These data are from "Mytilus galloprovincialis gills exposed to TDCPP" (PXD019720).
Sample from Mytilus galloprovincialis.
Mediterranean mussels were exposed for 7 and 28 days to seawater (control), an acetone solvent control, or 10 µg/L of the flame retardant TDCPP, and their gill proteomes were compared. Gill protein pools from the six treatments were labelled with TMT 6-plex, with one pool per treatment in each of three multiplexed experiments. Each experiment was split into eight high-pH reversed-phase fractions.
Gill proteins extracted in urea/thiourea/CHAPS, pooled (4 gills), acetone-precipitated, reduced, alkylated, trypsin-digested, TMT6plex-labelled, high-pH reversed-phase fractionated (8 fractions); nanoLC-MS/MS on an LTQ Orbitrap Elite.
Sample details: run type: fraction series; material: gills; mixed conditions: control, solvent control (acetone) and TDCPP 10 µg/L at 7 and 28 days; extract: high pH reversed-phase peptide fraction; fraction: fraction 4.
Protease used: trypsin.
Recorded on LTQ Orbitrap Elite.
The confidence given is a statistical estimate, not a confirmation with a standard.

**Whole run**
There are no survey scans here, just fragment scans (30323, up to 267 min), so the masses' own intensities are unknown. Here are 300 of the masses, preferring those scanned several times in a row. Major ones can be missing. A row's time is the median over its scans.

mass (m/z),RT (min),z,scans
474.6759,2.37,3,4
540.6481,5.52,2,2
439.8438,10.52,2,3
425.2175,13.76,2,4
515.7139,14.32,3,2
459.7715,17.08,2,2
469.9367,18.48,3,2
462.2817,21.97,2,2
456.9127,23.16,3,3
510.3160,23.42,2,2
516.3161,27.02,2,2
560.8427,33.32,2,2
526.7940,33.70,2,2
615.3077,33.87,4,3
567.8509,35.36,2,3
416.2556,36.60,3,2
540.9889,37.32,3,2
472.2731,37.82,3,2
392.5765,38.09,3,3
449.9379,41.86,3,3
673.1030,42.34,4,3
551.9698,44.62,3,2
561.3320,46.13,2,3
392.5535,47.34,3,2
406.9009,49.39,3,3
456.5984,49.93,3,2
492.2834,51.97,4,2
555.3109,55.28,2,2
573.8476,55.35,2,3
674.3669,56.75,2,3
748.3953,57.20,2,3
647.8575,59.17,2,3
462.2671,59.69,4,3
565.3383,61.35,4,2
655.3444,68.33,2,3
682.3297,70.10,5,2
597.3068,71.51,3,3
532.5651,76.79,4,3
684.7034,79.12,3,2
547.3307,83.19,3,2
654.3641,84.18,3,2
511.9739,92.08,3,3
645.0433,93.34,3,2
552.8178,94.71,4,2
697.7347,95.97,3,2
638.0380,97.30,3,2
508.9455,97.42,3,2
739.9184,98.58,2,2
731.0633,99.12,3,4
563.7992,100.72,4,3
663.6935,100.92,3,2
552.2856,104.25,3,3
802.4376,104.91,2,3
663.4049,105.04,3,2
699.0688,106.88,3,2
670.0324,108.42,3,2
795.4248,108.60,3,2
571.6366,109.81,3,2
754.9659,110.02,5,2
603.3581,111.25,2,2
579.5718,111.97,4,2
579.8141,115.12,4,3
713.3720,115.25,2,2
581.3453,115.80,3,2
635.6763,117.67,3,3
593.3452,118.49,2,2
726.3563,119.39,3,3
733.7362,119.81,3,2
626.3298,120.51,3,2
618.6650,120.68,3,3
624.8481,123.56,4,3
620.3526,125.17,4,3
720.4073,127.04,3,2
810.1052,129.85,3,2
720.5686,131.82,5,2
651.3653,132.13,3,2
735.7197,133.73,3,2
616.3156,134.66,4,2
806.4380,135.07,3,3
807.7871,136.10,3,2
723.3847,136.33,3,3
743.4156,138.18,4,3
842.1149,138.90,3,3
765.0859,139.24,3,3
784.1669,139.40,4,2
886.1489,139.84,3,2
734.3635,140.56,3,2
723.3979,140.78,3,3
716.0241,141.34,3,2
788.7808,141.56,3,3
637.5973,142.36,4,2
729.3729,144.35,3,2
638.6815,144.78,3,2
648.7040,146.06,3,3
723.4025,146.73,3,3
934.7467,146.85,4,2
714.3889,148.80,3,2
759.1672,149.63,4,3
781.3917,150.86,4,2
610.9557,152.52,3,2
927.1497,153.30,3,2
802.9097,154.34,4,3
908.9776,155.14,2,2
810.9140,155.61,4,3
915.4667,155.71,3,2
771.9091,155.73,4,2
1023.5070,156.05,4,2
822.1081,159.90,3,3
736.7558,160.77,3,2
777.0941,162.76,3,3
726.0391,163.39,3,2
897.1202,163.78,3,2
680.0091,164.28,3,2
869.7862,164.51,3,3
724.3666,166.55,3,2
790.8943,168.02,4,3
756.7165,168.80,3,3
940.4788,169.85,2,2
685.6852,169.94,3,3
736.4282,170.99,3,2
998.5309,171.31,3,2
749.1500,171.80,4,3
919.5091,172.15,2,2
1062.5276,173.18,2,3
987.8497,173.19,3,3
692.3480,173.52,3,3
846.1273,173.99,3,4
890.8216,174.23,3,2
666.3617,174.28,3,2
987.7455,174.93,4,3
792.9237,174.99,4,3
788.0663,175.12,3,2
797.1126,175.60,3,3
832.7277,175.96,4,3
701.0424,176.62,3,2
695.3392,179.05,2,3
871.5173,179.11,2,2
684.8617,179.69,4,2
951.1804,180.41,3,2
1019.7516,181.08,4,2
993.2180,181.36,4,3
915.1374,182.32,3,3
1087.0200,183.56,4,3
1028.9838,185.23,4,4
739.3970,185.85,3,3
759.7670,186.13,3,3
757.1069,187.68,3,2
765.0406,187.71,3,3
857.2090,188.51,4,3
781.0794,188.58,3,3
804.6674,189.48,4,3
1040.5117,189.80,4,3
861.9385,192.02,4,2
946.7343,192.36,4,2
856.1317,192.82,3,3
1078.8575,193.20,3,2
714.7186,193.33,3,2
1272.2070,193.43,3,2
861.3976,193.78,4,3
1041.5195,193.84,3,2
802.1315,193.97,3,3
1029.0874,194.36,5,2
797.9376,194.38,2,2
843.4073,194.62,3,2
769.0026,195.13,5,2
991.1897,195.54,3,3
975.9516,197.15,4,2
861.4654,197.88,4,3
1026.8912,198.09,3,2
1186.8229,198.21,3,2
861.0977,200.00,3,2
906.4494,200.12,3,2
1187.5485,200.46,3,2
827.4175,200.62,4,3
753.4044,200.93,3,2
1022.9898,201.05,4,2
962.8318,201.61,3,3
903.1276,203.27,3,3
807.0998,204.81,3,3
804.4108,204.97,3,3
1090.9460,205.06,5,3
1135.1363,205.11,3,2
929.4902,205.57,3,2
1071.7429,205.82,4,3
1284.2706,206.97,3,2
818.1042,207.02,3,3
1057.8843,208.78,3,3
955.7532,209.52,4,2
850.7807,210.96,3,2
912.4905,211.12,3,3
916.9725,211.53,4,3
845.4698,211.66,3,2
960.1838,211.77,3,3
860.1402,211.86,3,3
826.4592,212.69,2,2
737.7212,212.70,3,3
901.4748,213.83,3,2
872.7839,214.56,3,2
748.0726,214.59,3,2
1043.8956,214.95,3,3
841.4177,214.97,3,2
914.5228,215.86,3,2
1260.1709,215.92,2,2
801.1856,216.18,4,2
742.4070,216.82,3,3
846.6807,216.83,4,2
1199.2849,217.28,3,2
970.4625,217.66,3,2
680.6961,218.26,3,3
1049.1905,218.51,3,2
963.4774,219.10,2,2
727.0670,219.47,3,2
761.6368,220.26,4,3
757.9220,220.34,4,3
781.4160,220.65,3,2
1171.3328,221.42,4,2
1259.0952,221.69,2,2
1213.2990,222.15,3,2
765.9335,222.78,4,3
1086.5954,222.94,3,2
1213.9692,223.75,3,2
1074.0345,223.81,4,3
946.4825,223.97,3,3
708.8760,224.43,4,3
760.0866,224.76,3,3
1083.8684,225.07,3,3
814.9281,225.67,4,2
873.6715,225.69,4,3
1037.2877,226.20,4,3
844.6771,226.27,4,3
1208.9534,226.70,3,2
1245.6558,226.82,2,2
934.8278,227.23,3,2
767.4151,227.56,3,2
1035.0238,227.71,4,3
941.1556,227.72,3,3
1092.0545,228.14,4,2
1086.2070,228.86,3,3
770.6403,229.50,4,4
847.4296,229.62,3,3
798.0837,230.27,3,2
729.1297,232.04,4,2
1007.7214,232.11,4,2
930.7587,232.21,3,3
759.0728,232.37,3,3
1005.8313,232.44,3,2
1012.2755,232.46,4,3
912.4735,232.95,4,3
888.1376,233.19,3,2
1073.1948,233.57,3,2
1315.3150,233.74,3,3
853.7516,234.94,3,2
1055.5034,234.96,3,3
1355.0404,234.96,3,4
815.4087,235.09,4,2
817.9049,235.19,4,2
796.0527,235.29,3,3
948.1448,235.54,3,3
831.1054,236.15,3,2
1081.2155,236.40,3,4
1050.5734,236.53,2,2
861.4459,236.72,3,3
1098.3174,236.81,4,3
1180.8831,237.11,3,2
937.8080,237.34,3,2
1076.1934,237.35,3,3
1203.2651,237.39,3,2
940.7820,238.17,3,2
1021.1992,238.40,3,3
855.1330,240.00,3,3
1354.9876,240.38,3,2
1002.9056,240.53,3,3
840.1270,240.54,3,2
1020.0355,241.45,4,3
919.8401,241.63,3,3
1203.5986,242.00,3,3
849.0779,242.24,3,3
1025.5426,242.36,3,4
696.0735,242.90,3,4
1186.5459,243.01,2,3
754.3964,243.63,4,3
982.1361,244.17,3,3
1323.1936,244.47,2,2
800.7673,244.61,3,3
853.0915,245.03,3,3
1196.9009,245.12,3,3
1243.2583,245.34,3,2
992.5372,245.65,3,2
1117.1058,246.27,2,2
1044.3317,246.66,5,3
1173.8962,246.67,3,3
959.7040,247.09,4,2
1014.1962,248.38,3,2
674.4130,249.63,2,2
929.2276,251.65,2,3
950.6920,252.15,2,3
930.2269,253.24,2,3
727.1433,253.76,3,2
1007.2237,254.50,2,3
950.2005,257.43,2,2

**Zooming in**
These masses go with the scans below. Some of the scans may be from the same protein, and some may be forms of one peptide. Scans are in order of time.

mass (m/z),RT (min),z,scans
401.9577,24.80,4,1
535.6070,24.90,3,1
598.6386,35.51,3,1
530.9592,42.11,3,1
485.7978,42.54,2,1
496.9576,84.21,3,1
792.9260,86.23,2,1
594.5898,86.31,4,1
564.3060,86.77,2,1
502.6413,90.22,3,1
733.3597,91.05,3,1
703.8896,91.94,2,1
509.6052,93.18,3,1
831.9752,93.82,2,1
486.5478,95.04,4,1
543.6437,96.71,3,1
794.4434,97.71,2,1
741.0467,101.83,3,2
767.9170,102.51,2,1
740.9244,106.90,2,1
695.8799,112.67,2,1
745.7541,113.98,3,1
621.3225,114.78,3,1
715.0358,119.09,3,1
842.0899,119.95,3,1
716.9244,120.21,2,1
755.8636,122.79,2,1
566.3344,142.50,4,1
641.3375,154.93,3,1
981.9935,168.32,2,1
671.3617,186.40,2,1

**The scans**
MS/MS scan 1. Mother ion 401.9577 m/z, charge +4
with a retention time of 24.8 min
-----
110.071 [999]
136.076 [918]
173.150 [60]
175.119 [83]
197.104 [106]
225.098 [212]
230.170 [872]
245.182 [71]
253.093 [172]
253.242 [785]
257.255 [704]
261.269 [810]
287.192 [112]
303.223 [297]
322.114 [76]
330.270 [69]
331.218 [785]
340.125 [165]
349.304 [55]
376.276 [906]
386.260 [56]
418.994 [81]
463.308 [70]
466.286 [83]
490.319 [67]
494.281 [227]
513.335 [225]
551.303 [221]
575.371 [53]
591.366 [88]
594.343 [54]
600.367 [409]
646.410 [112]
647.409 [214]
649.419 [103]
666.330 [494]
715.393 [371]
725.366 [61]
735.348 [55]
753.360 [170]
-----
Proposed sequence: [+229.1629]-TYGDSHDSHK[+229.1629]
Estimated probability: 99%
Matched peaks: H immonium (110.07), Y immonium (136.08), y1 (376.28), cleaved tag (230.17), b1 (331.22), b4 (666.33), y3 (600.37), y4 (715.39), a1 (303.22), b2 (494.28), y2 (513.34), b3 (551.30), int SH (225.10), int HD (253.09), b5 (753.36), int DSH (340.13), int SH-28 (197.10), a2 (466.29), int DSH-18 (322.11), a5 (725.37), b5-18 (735.35)

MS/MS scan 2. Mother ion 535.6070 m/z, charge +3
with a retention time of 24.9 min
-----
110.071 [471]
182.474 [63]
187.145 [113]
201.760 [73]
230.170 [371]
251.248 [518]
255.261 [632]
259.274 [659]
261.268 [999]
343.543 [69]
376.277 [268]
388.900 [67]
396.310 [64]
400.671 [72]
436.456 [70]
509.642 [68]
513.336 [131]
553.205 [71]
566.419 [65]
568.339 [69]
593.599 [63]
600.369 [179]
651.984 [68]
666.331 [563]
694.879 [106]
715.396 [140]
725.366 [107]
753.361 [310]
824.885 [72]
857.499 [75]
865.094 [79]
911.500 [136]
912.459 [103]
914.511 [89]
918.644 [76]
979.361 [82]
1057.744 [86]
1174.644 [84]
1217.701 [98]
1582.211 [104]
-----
Same neutral mass as scan 1, in a different charge state and at about the same time. The peaks in common include scan 1's b4, b5, y1, y2, y3 and y4.
Proposed sequence: [+229.1629]-TYGDSHDSHK[+229.1629]
Estimated probability: 99%
Matched peaks: b4 (666.33), H immonium (110.07), cleaved tag (230.17), b5 (753.36), y1 (376.28), y3 (600.37), y4 (715.40), y2 (513.34), a5 (725.37)

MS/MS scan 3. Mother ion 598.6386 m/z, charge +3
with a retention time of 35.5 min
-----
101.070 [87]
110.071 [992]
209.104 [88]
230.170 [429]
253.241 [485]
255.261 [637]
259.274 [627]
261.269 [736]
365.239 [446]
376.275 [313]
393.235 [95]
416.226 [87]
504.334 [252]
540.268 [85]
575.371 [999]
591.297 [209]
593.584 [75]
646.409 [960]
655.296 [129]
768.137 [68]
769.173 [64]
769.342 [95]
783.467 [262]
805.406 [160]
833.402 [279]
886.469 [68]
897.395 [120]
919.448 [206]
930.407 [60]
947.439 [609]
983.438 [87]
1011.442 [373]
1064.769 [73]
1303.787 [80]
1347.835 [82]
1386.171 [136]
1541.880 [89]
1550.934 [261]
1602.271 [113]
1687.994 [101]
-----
Proposed sequence: [+229.1629]-YM[+15.9949]DNQNHAAQK[+229.1629]
Estimated probability: 99%
Matched peaks: y3 (575.37), H immonium (110.07), y4 (646.41), b6-64 (947.44), a1 (365.24), cleaved tag (230.17), b6 (1011.44), y1 (376.28), b5-64 (833.40), y5 (783.47), y2 (504.33), b3-64 (591.30), b3 (655.30), b5 (897.40), b4 (769.34), b1 (393.24), int HA (209.10), Q immonium (101.07), b2 (540.27)

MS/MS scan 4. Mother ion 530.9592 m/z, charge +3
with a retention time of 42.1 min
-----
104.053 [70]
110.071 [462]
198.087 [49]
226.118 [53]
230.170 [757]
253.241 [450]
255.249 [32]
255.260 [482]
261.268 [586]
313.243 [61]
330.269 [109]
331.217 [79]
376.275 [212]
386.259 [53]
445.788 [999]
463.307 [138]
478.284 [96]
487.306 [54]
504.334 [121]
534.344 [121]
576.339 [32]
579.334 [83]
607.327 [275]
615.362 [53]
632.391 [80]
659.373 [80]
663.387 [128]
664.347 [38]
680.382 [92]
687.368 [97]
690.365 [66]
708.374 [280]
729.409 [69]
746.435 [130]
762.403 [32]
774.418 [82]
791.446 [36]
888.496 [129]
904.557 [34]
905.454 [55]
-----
Proposed sequence: [+229.1629]-TFETHNQQK[+229.1629]
Estimated probability: 99%
Matched peaks: cleaved tag (230.17), H immonium (110.07), b4 (708.37), b3 (607.33), y1 (376.28), y4 (746.44), y2 (504.33), b2 (478.28), a4 (680.38), a3 (579.33), y3 (632.39), b1 (331.22), y4-17 (729.41), b4-18 (690.37), y2-17 (487.31), y3-17 (615.36)

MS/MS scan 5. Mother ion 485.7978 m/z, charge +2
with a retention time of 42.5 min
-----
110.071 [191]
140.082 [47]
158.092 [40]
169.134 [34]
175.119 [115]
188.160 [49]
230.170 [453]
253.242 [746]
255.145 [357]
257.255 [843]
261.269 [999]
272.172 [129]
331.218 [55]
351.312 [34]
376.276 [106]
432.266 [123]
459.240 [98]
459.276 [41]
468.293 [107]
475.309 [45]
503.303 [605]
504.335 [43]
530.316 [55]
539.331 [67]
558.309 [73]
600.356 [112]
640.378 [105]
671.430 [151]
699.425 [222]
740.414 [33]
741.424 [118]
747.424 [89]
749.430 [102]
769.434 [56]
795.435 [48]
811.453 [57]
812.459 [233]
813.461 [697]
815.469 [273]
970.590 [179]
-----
Proposed sequence: [+229.1629]-TTAPVPR
Estimated probability: 99%
Matched peaks: b3 (503.30), cleaved tag (230.17), y2-17 (255.15), b5 (699.43), parent (970.59), a5 (671.43), y2 (272.17), b2 (432.27), y1 (175.12), b4 (600.36), y4 (468.29), y6 (640.38), y5 (539.33), b1 (331.22), a3 (475.31), y1-17 (158.09)

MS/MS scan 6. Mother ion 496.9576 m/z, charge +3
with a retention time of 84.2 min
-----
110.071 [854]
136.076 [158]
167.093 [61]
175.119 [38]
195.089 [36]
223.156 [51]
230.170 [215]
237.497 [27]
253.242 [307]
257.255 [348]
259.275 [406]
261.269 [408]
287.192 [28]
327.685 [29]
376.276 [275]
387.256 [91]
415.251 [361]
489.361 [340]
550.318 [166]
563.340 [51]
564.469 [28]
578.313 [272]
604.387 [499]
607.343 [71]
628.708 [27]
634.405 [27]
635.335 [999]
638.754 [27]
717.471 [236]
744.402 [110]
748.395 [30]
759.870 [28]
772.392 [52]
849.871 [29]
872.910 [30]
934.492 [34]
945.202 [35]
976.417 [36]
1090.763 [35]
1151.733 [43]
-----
Proposed sequence: [+229.1629]-GQYGHIDLK[+229.1629]
Estimated probability: 99%
Matched peaks: b4 (635.34), H immonium (110.07), y3 (604.39), b2 (415.25), y2 (489.36), y1 (376.28), b3 (578.31), y4 (717.47), cleaved tag (230.17), a3 (550.32), Y immonium (136.08), a5 (744.40), a2 (387.26), a4 (607.34), int GH-28 (167.09), b5 (772.39), int GH (195.09), b1 (287.19)

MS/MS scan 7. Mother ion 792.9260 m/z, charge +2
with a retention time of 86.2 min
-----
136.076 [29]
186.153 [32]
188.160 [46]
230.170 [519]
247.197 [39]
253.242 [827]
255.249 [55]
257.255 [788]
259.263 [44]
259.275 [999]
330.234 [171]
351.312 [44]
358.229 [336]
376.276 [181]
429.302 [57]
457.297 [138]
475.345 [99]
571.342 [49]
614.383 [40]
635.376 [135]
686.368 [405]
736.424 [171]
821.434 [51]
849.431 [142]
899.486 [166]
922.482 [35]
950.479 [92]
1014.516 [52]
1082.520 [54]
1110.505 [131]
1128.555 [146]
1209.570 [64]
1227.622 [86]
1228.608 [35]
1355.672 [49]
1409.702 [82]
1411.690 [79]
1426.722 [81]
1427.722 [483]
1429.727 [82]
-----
Proposed sequence: [+229.1629]-QVNDYTC[+57.0215]VK[+229.1629]
Estimated probability: 99%
Matched peaks: cleaved tag (230.17), b4 (686.37), b1 (358.23), y1 (376.28), y4 (736.42), a1 (330.23), y5 (899.49), y7 (1128.56), b5 (849.43), b2 (457.30), y3 (635.38), b7 (1110.51), y2 (475.35), b6 (950.48), y8 (1227.62), b8 (1209.57), a2 (429.30), a7 (1082.52), y6 (1014.52), a5 (821.43), b3 (571.34), a6 (922.48), Y immonium (136.08)

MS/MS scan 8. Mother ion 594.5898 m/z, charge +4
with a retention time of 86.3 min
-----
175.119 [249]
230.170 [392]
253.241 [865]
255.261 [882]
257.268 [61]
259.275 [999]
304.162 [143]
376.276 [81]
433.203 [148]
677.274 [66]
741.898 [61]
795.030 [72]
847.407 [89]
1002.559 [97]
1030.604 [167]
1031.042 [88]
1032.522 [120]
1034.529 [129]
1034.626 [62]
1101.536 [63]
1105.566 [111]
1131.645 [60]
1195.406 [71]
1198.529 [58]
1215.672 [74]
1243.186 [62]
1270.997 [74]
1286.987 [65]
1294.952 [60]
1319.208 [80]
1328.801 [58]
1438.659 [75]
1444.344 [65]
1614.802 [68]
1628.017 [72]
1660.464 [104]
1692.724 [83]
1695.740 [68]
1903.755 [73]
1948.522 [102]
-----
Proposed sequence: [+229.1629]-K[+229.1629]LEAEQIAK[+229.1629]EDEER
Estimated probability: 90%
Matched peaks: cleaved tag (230.17), y1 (175.12), y3 (433.20), y2 (304.16), y6 (1034.53), y7 (1105.57), y5 (677.27)

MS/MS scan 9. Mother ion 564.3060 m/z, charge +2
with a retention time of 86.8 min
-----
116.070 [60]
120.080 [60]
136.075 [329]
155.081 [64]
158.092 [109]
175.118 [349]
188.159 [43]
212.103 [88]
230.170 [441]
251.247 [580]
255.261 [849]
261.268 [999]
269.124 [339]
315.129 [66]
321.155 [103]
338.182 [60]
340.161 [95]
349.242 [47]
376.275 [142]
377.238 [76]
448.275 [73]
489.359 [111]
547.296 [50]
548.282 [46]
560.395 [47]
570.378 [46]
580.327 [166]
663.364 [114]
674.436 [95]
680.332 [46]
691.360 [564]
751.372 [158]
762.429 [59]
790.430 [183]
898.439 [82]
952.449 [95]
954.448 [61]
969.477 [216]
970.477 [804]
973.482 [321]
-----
Proposed sequence: [+229.1629]-FADQVYR
Estimated probability: 98%
Matched peaks: b4 (691.36), cleaved tag (230.17), y1 (175.12), Y immonium (136.08), b5 (790.43), y6 (751.37), a4 (663.36), y1-17 (158.09), y2-17 (321.16), b1 (377.24), b2 (448.28), int ADQ (315.13), y2 (338.18), F immonium (120.08), a5 (762.43), y4-18 (547.30), a1 (349.24), y5 (680.33), y4-17 (548.28)

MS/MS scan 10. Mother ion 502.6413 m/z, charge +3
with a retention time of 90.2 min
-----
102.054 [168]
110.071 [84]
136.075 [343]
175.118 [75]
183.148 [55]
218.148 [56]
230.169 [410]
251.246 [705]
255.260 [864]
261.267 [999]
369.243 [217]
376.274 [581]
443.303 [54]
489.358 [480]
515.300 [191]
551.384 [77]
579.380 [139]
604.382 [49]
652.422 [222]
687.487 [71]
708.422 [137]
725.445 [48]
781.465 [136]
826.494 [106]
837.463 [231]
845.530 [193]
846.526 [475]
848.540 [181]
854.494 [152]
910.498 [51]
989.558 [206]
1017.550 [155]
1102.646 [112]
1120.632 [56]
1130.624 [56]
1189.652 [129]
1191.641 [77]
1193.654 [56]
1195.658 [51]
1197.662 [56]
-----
Proposed sequence: [+229.1629]-RPIEEYIK[+229.1629]
Estimated probability: 99%
Matched peaks: y1 (376.27), y2 (489.36), cleaved tag (230.17), Y immonium (136.08), b5-17 (837.46), y3 (652.42), a6 (989.56), E immonium (102.05), b6 (1017.55), b5 (854.49), b3-17 (579.38), b4-17 (708.42), y4 (781.47), y7-18 (1102.65), a5 (826.49), y7 (1120.63), b7 (1130.62), y5 (910.50), b4 (725.45)

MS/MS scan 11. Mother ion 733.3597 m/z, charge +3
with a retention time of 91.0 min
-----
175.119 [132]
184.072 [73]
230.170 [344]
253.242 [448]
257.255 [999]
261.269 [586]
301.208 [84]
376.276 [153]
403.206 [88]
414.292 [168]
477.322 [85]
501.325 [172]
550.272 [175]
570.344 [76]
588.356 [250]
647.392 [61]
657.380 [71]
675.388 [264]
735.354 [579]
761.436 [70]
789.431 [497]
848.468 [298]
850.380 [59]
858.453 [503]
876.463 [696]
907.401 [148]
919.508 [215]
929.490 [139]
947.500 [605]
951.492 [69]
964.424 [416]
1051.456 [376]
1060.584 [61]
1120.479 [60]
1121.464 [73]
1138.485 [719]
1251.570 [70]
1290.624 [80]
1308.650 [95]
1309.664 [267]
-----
Proposed sequence: [+229.1629]-ALSSSGGSALSSGGDGQFNNR
Estimated probability: 99%
Matched peaks: y11 (1138.49), b8 (876.46), b9 (947.50), y6 (735.35), b8-18 (858.45), b7 (789.43), y9 (964.42), y10 (1051.46), cleaved tag (230.17), a8 (848.47), b5 (675.39), b4 (588.36), a9 (919.51), y4 (550.27), b3 (501.33), b2 (414.29), y8 (907.40), b9-18 (929.49), y1 (175.12), y3 (403.21), b1 (301.21), b4-18 (570.34), y11-17 (1121.46), b5-18 (657.38), a7 (761.44), y12 (1251.57), a5 (647.39), b10 (1060.58), y11-18 (1120.48), y7 (850.38)

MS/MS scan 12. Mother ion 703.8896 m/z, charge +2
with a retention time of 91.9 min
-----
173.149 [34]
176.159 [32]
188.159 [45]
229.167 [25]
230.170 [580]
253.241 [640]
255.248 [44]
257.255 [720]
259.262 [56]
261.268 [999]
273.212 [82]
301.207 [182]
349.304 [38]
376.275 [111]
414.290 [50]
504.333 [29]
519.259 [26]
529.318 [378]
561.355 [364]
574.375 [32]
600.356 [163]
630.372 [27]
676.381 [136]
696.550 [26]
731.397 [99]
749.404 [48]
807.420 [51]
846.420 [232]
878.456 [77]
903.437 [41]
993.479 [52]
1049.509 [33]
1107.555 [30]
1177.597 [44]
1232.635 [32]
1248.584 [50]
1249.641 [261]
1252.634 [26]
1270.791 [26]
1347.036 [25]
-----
Proposed sequence: [+229.1629]-ALDAMN[+0.9840]GQK[+229.1629]
Estimated probability: 99%
Matched peaks: cleaved tag (230.17), b3 (529.32), y3 (561.36), b6 (846.42), b1 (301.21), b4 (600.36), y4 (676.38), y1 (376.28), b5 (731.40), a1 (273.21), y6 (878.46), y7 (993.48), y5 (807.42), b2 (414.29), b7 (903.44), y2 (504.33)

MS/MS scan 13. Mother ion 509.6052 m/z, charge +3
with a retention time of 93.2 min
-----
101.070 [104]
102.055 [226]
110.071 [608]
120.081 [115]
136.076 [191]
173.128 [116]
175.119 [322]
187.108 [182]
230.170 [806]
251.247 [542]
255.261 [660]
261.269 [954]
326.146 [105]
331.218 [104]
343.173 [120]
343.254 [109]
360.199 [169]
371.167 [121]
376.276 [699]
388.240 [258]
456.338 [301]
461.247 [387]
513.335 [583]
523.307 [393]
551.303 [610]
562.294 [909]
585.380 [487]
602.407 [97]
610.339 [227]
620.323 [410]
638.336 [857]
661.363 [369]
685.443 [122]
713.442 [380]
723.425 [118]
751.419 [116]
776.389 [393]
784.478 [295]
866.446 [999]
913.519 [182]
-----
Proposed sequence: [+229.1629]-TGYSLDVTTGQR
Estimated probability: 99%
Matched peaks: b6 (866.45), y5 (562.29), b4 (638.34), cleaved tag (230.17), b3 (551.30), b4-18 (620.32), y7 (776.39), a3 (523.31), y4 (461.25), y6 (661.36), y1 (175.12), b2 (388.24), a4 (610.34), Y immonium (136.08), y3 (360.20), y3-17 (343.17), a5 (723.43), b5 (751.42), b1 (331.22), Q immonium (101.07)

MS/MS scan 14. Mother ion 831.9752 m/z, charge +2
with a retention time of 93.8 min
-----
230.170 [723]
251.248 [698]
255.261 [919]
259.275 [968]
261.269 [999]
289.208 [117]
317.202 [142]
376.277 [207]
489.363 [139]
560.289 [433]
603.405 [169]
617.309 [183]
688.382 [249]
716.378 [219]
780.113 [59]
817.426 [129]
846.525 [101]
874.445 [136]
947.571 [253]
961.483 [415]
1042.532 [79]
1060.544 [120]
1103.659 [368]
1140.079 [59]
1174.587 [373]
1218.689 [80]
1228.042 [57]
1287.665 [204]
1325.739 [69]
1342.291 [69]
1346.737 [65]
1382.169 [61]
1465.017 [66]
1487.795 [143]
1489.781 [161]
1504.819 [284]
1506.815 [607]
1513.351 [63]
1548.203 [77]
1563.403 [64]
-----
Proposed sequence: [+229.1629]-SQDGVTGSVNLK[+229.1629]
Estimated probability: 99%
Matched peaks: cleaved tag (230.17), b3 (560.29), b8 (961.48), b10 (1174.59), y9 (1103.66), y7 (947.57), a5 (688.38), b5 (716.38), y1 (376.28), b11 (1287.67), b4 (617.31), y3 (603.41), b1 (317.20), y2 (489.36), b7 (874.45), b6 (817.43), b9 (1060.54), a1 (289.21), y6 (846.53), y10 (1218.69), b9-18 (1042.53), y11 (1346.74)

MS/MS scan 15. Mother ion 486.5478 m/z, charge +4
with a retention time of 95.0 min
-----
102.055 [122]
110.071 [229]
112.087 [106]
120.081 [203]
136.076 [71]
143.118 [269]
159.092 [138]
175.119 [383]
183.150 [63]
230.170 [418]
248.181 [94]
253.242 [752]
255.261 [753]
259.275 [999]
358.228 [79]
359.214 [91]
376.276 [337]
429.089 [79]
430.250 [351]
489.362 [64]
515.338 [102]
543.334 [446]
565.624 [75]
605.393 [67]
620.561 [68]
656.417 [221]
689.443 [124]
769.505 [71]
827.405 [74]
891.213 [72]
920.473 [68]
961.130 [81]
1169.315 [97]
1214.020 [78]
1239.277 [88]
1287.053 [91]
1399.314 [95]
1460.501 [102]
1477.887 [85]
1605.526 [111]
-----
Proposed sequence: [+229.1629]-EAILLEREDK[+229.1629]IR
Estimated probability: 90%
Matched peaks: b3 (543.33), cleaved tag (230.17), y1 (175.12), b2 (430.25), b4 (656.42), E immonium (102.06), R-17 immonium (112.09), a3 (515.34), b1 (359.21), b5 (769.51)

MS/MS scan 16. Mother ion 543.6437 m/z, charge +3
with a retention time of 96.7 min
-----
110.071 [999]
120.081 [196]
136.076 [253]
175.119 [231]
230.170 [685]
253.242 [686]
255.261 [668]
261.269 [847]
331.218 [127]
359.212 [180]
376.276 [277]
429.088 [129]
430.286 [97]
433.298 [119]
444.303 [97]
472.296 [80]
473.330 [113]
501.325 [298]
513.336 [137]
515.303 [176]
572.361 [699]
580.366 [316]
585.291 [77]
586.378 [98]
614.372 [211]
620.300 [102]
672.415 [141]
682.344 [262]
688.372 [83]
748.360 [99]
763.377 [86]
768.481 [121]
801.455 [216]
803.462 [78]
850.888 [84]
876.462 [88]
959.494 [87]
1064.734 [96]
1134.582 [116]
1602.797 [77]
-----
Proposed sequence: [+229.1629]-TVAAPVLQTSEAGR
Estimated probability: 99%
Matched peaks: b4 (572.36), cleaved tag (230.17), b3 (501.33), y1 (175.12), b1 (331.22), b6 (768.48), a3 (473.33), y6 (620.30), y7 (748.36), b2 (430.29)

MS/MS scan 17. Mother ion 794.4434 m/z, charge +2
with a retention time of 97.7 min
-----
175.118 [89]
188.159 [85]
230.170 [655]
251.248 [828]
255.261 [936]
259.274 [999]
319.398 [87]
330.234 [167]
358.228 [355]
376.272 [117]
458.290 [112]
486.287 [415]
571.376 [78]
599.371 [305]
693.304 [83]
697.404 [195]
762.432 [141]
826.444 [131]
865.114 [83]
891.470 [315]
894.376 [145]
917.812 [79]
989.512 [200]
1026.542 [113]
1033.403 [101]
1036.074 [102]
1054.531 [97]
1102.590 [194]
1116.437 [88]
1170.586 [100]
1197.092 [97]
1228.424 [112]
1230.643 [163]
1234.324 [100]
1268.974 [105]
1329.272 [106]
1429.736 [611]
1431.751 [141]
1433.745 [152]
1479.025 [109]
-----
Proposed sequence: [+229.1629]-QQLYEYSAK[+229.1629]
Estimated probability: 99%
Matched peaks: cleaved tag (230.17), b2 (486.29), b1 (358.23), b5 (891.47), b3 (599.37), y6 (989.51), y4 (697.40), y7 (1102.59), a1 (330.23), y8 (1230.64), b4 (762.43), y5 (826.44), y1 (376.27), a6 (1026.54), a2 (458.29), b6 (1054.53), a3 (571.38)

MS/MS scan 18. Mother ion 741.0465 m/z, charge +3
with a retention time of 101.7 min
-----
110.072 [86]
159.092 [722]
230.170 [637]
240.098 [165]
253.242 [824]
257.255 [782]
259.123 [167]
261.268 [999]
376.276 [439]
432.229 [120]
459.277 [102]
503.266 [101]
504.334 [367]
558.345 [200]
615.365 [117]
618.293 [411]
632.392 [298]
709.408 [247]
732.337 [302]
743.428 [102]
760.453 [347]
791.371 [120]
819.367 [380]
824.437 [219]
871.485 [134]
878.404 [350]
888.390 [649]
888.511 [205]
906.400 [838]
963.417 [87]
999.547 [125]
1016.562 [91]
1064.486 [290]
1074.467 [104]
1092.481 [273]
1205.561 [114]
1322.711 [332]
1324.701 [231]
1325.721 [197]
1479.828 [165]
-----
Proposed sequence: [+229.1629]-SDADNSSWLQQQQQK[+229.1629]
Estimated probability: 99%
Matched peaks: b7 (906.40), W immonium (159.09), b7-18 (888.39), cleaved tag (230.17), y1 (376.28), b4 (618.29), b6 (819.37), y2 (504.33), a7 (878.40), y4 (760.45), b5 (732.34), y3 (632.39), a8 (1064.49), b8 (1092.48), y5 (888.51), y5-17 (871.49), y6-17 (999.55), a6 (791.37), b2 (432.23), y3-17 (615.37), b9 (1205.56), b8-18 (1074.47), y4-17 (743.43), b3 (503.27), y6 (1016.56)

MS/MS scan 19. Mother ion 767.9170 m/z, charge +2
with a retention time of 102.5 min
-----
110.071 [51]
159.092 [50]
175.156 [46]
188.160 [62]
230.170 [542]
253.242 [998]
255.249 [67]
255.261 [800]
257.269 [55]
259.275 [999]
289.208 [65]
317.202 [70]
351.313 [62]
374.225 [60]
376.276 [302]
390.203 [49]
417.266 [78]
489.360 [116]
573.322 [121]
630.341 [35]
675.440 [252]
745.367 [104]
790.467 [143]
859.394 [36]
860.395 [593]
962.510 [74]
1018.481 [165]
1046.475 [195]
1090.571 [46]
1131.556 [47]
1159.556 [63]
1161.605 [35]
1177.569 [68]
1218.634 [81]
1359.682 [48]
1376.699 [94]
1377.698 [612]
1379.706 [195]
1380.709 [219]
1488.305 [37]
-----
Proposed sequence: [+229.1629]-SGAQGDDWIK[+229.1629]
Estimated probability: 99%
Matched peaks: b7 (860.40), cleaved tag (230.17), y1 (376.28), y3 (675.44), b8 (1046.48), a8 (1018.48), y4 (790.47), b4 (573.32), y2 (489.36), b6 (745.37), y9 (1218.63), a3 (417.27), y6 (962.51), b1 (317.20), a1 (289.21), b9 (1159.56), b2 (374.23), W immonium (159.09), y7 (1090.57), b5 (630.34), y8 (1161.61)

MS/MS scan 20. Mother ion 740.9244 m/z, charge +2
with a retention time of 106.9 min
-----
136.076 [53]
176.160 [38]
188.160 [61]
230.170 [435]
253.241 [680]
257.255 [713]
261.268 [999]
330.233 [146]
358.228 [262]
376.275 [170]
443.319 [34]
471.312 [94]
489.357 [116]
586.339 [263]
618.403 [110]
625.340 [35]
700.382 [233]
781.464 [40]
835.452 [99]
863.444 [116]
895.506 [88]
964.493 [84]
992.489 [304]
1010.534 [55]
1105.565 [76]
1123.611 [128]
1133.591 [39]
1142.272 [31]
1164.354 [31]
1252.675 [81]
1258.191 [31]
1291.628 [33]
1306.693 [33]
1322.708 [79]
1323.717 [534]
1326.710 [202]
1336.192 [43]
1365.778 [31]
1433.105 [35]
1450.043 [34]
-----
Proposed sequence: [+229.1629]-QLDNYEIK[+229.1629]
Estimated probability: 99%
Matched peaks: cleaved tag (230.17), b6 (992.49), b3 (586.34), b1 (358.23), b4 (700.38), y1 (376.28), a1 (330.23), y7 (1123.61), b5 (863.44), y2 (489.36), y3 (618.40), a5 (835.45), b2 (471.31), y5 (895.51), a6 (964.49), b7 (1105.57), y6 (1010.53), Y immonium (136.08), y4 (781.46), a2 (443.32)

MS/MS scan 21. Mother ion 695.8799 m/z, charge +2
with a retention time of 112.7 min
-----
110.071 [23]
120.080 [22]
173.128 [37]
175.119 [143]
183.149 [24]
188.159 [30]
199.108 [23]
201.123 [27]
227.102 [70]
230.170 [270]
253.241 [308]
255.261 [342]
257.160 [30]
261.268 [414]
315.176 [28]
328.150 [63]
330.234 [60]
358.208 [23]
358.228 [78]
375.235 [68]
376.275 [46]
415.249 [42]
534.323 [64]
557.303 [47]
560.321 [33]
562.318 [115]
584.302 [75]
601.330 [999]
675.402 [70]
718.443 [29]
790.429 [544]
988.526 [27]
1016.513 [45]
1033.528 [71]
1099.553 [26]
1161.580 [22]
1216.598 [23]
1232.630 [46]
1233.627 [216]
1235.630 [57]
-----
Proposed sequence: [+229.1629]-QGFLDPETVR
Estimated probability: 99%
Matched peaks: y5 (601.33), b5 (790.43), cleaved tag (230.17), y1 (175.12), b3 (562.32), b1 (358.23), y5-17 (584.30), y9 (1033.53), b4 (675.40), int PE (227.10), y3 (375.24), a3 (534.32), int PET (328.15), a1 (330.23), b2 (415.25), int TV-28 (173.13), y2-17 (257.16), int TV (201.12), b8-18 (1099.55), int PE-28 (199.11), y3-17 (358.21), F immonium (120.08)

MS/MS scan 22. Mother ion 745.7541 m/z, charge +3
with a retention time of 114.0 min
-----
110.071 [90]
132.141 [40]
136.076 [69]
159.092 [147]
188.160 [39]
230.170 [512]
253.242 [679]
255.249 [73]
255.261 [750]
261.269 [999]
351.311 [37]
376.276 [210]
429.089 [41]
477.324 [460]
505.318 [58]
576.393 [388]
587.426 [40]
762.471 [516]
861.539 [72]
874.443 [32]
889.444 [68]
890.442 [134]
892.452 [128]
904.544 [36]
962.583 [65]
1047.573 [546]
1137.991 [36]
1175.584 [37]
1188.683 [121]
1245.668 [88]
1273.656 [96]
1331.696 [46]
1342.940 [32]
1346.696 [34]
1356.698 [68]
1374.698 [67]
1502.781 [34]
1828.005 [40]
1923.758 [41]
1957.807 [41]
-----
Proposed sequence: [+229.1629]-K[+229.1629]ESEDPETVWVTK[+229.1629]
Estimated probability: 99%
Matched peaks: b5 (1047.57), y4 (762.47), cleaved tag (230.17), y2 (477.32), y3 (576.39), y1 (376.28), W immonium (159.09), y8 (1188.68), b7 (1273.66), a7 (1245.67), y5 (861.54), b8-18 (1356.70), y6 (962.58), b1 (587.43)

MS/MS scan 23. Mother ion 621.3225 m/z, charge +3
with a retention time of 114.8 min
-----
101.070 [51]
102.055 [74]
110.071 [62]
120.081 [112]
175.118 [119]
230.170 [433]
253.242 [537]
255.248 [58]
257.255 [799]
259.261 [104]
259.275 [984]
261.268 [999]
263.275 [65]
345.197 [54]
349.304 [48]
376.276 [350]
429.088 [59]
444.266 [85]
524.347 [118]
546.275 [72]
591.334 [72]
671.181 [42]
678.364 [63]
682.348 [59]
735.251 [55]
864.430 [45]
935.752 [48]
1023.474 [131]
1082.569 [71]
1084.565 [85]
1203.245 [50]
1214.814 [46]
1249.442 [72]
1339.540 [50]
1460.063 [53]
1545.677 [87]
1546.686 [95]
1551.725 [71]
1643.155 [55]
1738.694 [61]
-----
Proposed sequence: [+229.1629]-DVFSETDK[+229.1629]FC[+57.0215]R
Estimated probability: 90%
Matched peaks: cleaved tag (230.17), b7 (1023.47), y1 (175.12), F immonium (120.08), b2 (444.27), E immonium (102.06), b3 (591.33), b4 (678.36), b1 (345.20)

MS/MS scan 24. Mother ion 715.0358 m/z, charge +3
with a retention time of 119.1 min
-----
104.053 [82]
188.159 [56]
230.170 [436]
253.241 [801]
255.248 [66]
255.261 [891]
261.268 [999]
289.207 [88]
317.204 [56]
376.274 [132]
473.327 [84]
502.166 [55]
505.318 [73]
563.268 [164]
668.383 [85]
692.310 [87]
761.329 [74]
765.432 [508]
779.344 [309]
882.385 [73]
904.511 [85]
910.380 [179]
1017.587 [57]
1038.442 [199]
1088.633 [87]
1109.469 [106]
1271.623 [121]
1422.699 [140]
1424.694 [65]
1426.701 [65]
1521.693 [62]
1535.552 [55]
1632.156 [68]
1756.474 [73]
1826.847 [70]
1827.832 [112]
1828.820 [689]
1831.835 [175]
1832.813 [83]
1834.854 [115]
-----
Proposed sequence: [+229.1629]-SMDESMQALRPYEK[+229.1629]
Estimated probability: 99%
Matched peaks: y4 (765.43), cleaved tag (230.17), b5 (779.34), b7 (1038.44), b6 (910.38), b3 (563.27), y1 (376.27), b8 (1109.47), a1 (289.21), y7-17 (1088.63), b4 (692.31), y5-17 (904.51), y3 (668.38), M immonium (104.05), b5-18 (761.33), a6 (882.39), y2 (505.32), y6-17 (1017.59), b1 (317.20)

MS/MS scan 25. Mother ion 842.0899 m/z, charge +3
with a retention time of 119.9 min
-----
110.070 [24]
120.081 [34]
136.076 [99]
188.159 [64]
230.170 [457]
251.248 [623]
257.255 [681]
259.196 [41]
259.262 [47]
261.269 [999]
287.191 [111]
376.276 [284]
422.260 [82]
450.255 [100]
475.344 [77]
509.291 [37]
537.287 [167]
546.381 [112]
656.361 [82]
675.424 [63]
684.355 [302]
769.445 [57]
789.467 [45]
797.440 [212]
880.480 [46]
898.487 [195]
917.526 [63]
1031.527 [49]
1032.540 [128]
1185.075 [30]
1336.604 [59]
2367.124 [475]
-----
Proposed sequence: [+229.1629]-GYSFITYC[+57.0215]DRDGANEAVK[+229.1629]
Estimated probability: 99%
Matched peaks: cleaved tag (230.17), b4 (684.36), y1 (376.28), b5 (797.44), b6 (898.49), b3 (537.29), y3 (546.38), b1 (287.19), b2 (450.26), Y immonium (136.08), a4 (656.36), a2 (422.26), y2 (475.34), y4 (675.42), y7 (917.53), b9 (1336.60), a5 (769.45), b6-18 (880.48), y5 (789.47), a1 (259.20), a3 (509.29), F immonium (120.08)

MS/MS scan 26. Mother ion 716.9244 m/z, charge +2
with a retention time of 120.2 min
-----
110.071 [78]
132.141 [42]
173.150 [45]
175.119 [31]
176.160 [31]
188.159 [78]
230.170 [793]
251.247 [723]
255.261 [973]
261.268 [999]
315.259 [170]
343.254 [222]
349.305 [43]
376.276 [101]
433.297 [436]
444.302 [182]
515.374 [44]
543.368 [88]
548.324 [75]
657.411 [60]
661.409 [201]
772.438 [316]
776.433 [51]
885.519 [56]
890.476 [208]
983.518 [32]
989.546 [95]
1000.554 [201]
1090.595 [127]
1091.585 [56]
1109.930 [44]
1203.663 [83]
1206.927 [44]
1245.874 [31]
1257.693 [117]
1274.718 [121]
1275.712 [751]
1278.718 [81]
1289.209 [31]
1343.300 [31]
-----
Proposed sequence: [+229.1629]-LTVNDLDGK[+229.1629]
Estimated probability: 99%
Matched peaks: cleaved tag (230.17), y2 (433.30), b5 (772.44), b1 (343.25), y6 (890.48), y4 (661.41), b7 (1000.55), b2 (444.30), a1 (315.26), y8 (1090.60), y1 (376.28), y7 (989.55), b3 (543.37), y3 (548.32), b4 (657.41), b6 (885.52), y5 (776.43), a3 (515.37), b7-17 (983.52)

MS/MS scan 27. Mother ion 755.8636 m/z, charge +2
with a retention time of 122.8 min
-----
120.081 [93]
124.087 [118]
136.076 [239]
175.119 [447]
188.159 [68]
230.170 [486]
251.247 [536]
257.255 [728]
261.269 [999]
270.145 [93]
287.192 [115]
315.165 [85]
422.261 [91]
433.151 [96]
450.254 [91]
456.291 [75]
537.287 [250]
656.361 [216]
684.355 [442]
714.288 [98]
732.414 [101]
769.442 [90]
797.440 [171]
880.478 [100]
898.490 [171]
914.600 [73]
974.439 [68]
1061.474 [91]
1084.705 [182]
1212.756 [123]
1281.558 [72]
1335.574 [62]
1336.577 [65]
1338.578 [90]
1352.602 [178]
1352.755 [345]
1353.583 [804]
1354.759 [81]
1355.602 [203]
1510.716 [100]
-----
Against scan 25, the neutral mass is about 1013.54 Da lighter. The peaks in common include scan 25's b1, b2, b3, b4, b5 and b6.
Proposed sequence: [+229.1629]-GYSFITYC[+57.0215]DR
Estimated probability: 99%
Matched peaks: cleaved tag (230.17), y1 (175.12), b4 (684.36), b3 (537.29), Y immonium (136.08), a4 (656.36), b5 (797.44), b6 (898.49), b1 (287.19), b6-18 (880.48), parent (1510.72), y5 (714.29), y3-17 (433.15), F immonium (120.08), a2 (422.26), y8 (1061.47), b2 (450.25), a5 (769.44), y7 (974.44)

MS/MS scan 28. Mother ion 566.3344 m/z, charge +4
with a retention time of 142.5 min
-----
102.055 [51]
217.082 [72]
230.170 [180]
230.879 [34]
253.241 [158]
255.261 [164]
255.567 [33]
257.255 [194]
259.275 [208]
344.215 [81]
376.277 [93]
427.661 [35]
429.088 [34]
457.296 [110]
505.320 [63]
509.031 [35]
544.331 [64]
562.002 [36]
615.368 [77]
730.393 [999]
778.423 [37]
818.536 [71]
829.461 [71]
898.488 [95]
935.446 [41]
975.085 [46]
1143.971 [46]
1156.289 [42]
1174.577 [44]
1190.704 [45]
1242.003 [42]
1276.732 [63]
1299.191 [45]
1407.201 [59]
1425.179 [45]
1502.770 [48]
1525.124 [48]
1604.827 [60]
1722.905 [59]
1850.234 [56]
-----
Proposed sequence: [+229.1629]-NLSADVSEELLK[+229.1629]EK[+229.1629]
Estimated probability: 99%
Matched peaks: b5 (730.39), cleaved tag (230.17), b2 (457.30), b7-18 (898.49), y1 (376.28), b1 (344.22), b4 (615.37), int SE (217.08), b6 (829.46), b3 (544.33), y2 (505.32), E immonium (102.06), b9 (1174.58)

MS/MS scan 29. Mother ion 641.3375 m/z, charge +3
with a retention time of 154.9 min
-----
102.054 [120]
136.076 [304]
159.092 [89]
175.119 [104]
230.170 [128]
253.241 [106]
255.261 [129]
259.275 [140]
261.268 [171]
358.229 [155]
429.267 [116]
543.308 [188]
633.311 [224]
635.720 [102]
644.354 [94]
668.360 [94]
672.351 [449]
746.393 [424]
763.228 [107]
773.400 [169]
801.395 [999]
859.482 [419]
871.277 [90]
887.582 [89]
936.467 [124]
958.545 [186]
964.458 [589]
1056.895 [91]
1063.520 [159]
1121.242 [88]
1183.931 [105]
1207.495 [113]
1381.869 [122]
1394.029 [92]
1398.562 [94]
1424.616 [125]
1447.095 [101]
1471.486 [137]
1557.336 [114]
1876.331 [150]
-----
Proposed sequence: [+229.1629]-QANEEYVILANSWR
Estimated probability: 99%
Matched peaks: b5 (801.40), b6 (964.46), b4 (672.35), y6 (746.39), y7 (859.48), Y immonium (136.08), y5 (633.31), b3 (543.31), y8 (958.55), a5 (773.40), b7 (1063.52), b1 (358.23), cleaved tag (230.17), a6 (936.47), E immonium (102.05), b2 (429.27), y1 (175.12), a4 (644.35), W immonium (159.09)

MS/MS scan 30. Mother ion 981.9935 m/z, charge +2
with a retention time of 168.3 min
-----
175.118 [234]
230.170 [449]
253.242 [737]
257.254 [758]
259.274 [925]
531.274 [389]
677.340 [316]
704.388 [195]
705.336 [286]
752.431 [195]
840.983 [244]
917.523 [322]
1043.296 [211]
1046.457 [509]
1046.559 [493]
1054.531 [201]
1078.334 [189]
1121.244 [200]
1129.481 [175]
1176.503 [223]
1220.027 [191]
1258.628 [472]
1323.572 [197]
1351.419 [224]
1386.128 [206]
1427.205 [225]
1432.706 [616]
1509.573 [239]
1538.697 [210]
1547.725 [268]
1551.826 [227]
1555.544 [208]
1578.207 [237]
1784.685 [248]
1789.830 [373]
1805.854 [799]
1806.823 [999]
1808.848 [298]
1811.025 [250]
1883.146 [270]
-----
Proposed sequence: [+229.1629]-WDSSPDELSNAMIIR
Estimated probability: 90%
Matched peaks: y13 (1432.71), b7 (1046.46), y9 (1046.56), y11 (1258.63), cleaved tag (230.17), b2 (531.27), y8 (917.52), a4 (677.34), b4 (705.34), y14 (1547.73), y1 (175.12)

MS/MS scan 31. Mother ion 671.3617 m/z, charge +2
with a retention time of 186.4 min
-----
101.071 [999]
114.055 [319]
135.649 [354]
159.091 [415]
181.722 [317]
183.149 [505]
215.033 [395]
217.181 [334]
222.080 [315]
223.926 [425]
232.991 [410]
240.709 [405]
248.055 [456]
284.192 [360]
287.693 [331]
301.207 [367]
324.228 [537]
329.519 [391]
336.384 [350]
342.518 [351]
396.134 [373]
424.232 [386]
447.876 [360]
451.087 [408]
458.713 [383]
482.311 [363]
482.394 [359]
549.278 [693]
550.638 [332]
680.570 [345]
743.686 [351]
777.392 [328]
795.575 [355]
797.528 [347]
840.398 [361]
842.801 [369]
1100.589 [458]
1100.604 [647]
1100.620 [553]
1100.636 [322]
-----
Proposed sequence: [+42.0106]-AQPLLLDSTWR
Estimated probability: 90%
Matched peaks: Q immonium (101.07), y4 (549.28), y9 (1100.60), W immonium (159.09), y6 (777.39), b1 (114.06)

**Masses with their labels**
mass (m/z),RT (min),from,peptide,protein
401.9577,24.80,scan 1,[+229.1629]-TYGDSHDSHK[+229.1629],Metalloendopeptidase (A0A8B6E910)
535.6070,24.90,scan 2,[+229.1629]-TYGDSHDSHK[+229.1629],Metalloendopeptidase (A0A8B6E910)
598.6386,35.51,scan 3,[+229.1629]-YM[+15.9949]DNQNHAAQK[+229.1629],DPY30 domain-containing protein (A0A8B6HE47)
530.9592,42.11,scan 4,[+229.1629]-TFETHNQQK[+229.1629],Tensin (A0A8B6H8R7)
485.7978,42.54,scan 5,[+229.1629]-TTAPVPR,Uncharacterized protein (A0A8B6GI71)
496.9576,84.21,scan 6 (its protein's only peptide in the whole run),[+229.1629]-GQYGHIDLK[+229.1629],Amine oxidase (A0A8B6CEB9) (rests on one peptide)
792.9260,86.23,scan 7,[+229.1629]-QVNDYTC[+57.0215]VK[+229.1629],Metalloendopeptidase (A0A8B6E910)
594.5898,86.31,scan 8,[+229.1629]-K[+229.1629]LEAEQIAK[+229.1629]EDEER,DPY30 domain-containing protein (A0A8B6HE47)
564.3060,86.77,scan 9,[+229.1629]-FADQVYR,Argininosuccinate synthase (A0A8B6HSX4)
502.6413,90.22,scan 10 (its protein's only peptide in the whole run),[+229.1629]-RPIEEYIK[+229.1629],Dyskerin-like domain-containing protein (A0A8B6CMR2) (rests on one peptide)
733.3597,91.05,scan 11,[+229.1629]-ALSSSGGSALSSGGDGQFNNR,Elongation factor 1-delta (A0A8B6E013)
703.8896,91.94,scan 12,[+229.1629]-ALDAMN[+0.9840]GQK[+229.1629],Heterogeneous nuclear ribonucleoprotein R (A0A8B6EPK5)
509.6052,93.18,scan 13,[+229.1629]-TGYSLDVTTGQR,Heterogeneous nuclear ribonucleoprotein R (A0A8B6EPK5)
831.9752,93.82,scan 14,[+229.1629]-SQDGVTGSVNLK[+229.1629],Argininosuccinate synthase (A0A8B6HSX4)
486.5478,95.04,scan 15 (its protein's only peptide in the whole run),[+229.1629]-EAILLEREDK[+229.1629]IR,"ATP synthase F(0) complex subunit e, mitochondrial (A0A8B6H2X2) (rests on one peptide)"
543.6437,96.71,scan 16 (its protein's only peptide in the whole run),[+229.1629]-TVAAPVLQTSEAGR,Eukaryotic translation initiation factor 4H (A0A8B6C3A0) (rests on one peptide)
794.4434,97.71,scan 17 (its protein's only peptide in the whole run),[+229.1629]-QQLYEYSAK[+229.1629],Uncharacterized protein (A0A8B6CJU8) (rests on one peptide)
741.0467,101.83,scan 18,[+229.1629]-SDADNSSWLQQQQQK[+229.1629],Tensin (A0A8B6H8R7)
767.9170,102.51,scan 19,[+229.1629]-SGAQGDDWIK[+229.1629],Metalloendopeptidase (A0A8B6E910)
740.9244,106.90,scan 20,[+229.1629]-QLDNYEIK[+229.1629],Heterogeneous nuclear ribonucleoprotein R (A0A8B6EPK5)
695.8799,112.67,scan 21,[+229.1629]-QGFLDPETVR,a variant or close relative of EF-hand domain-containing family member C2 (A0A8B6FB46)
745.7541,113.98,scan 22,[+229.1629]-K[+229.1629]ESEDPETVWVTK[+229.1629],Uncharacterized protein (A0A8B6GI71)
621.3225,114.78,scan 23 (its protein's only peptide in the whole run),[+229.1629]-DVFSETDK[+229.1629]FC[+57.0215]R,U2-associated protein SR140 (A0A8B6BK12) (rests on one peptide)
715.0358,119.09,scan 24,[+229.1629]-SMDESMQALRPYEK[+229.1629],EF-hand domain-containing family member C2 (A0A8B6FB46)
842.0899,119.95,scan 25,[+229.1629]-GYSFITYC[+57.0215]DRDGANEAVK[+229.1629],Heterogeneous nuclear ribonucleoprotein R (A0A8B6EPK5)
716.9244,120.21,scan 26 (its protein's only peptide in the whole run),[+229.1629]-LTVNDLDGK[+229.1629],Calcyclin-binding protein (A0A8B6CEY4) (rests on one peptide)
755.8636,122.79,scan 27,[+229.1629]-GYSFITYC[+57.0215]DR,Heterogeneous nuclear ribonucleoprotein R (A0A8B6EPK5)
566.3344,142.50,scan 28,[+229.1629]-NLSADVSEELLK[+229.1629]EK[+229.1629],Heterogeneous nuclear ribonucleoprotein R (A0A8B6EPK5)
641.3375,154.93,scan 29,[+229.1629]-QANEEYVILANSWR,Oligosaccharyltransferase complex subunit gamma (A0A8B6DQT8)
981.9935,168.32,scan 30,[+229.1629]-WDSSPDELSNAMIIR,Metalloendopeptidase (A0A8B6E910)
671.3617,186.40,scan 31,[+42.0106]-AQPLLLDSTWR,Elongation factor 1-delta (A0A8B6E013)

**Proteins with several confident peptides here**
- Scans 1, 2, 7, 19 and 30: 4 peptides of Metalloendopeptidase (MGAL_10B089820, A0A8B6E910). These scans cover residues 116-125, 181-189, 488-502 and 675-684 of its 963 residues.
- Scans 3 and 8: 2 peptides of DPY30 domain-containing protein (MGAL_10B061985, A0A8B6HE47). These scans cover residues 40-50 and 75-88 of its 166 residues.
- Scans 4 and 18: 2 peptides of Tensin (MGAL_10B015864, A0A8B6H8R7). These scans cover residues 702-716 and 1064-1072 of its 1639 residues.
- Scans 5 and 22: 2 peptides of Uncharacterized protein (MGAL_10B047110, A0A8B6GI71). These scans cover residues 29-41 and 50-56 of its 166 residues.
- Scans 9 and 14: 2 peptides of Argininosuccinate synthase (MGAL_10B048083, A0A8B6HSX4). These scans cover residues 318-324 and 342-353 of its 412 residues.
- Scans 11 and 31: 2 peptides of Elongation factor 1-delta (MGAL_10B031759, A0A8B6E013). These scans cover residues 2-12 and 58-78 of its 263 residues.
- Scans 12, 13, 20, 25, 27 and 28: 6 peptides of Heterogeneous nuclear ribonucleoprotein R (MGAL_10B033442, A0A8B6EPK5). These scans cover residues 127-138, 199-224, 340-353 and 383-391 of its 605 residues.
- Scans 21 and 24: 2 peptides of EF-hand domain-containing family member C2 (MGAL_10B086786, A0A8B6FB46) or of its close relatives.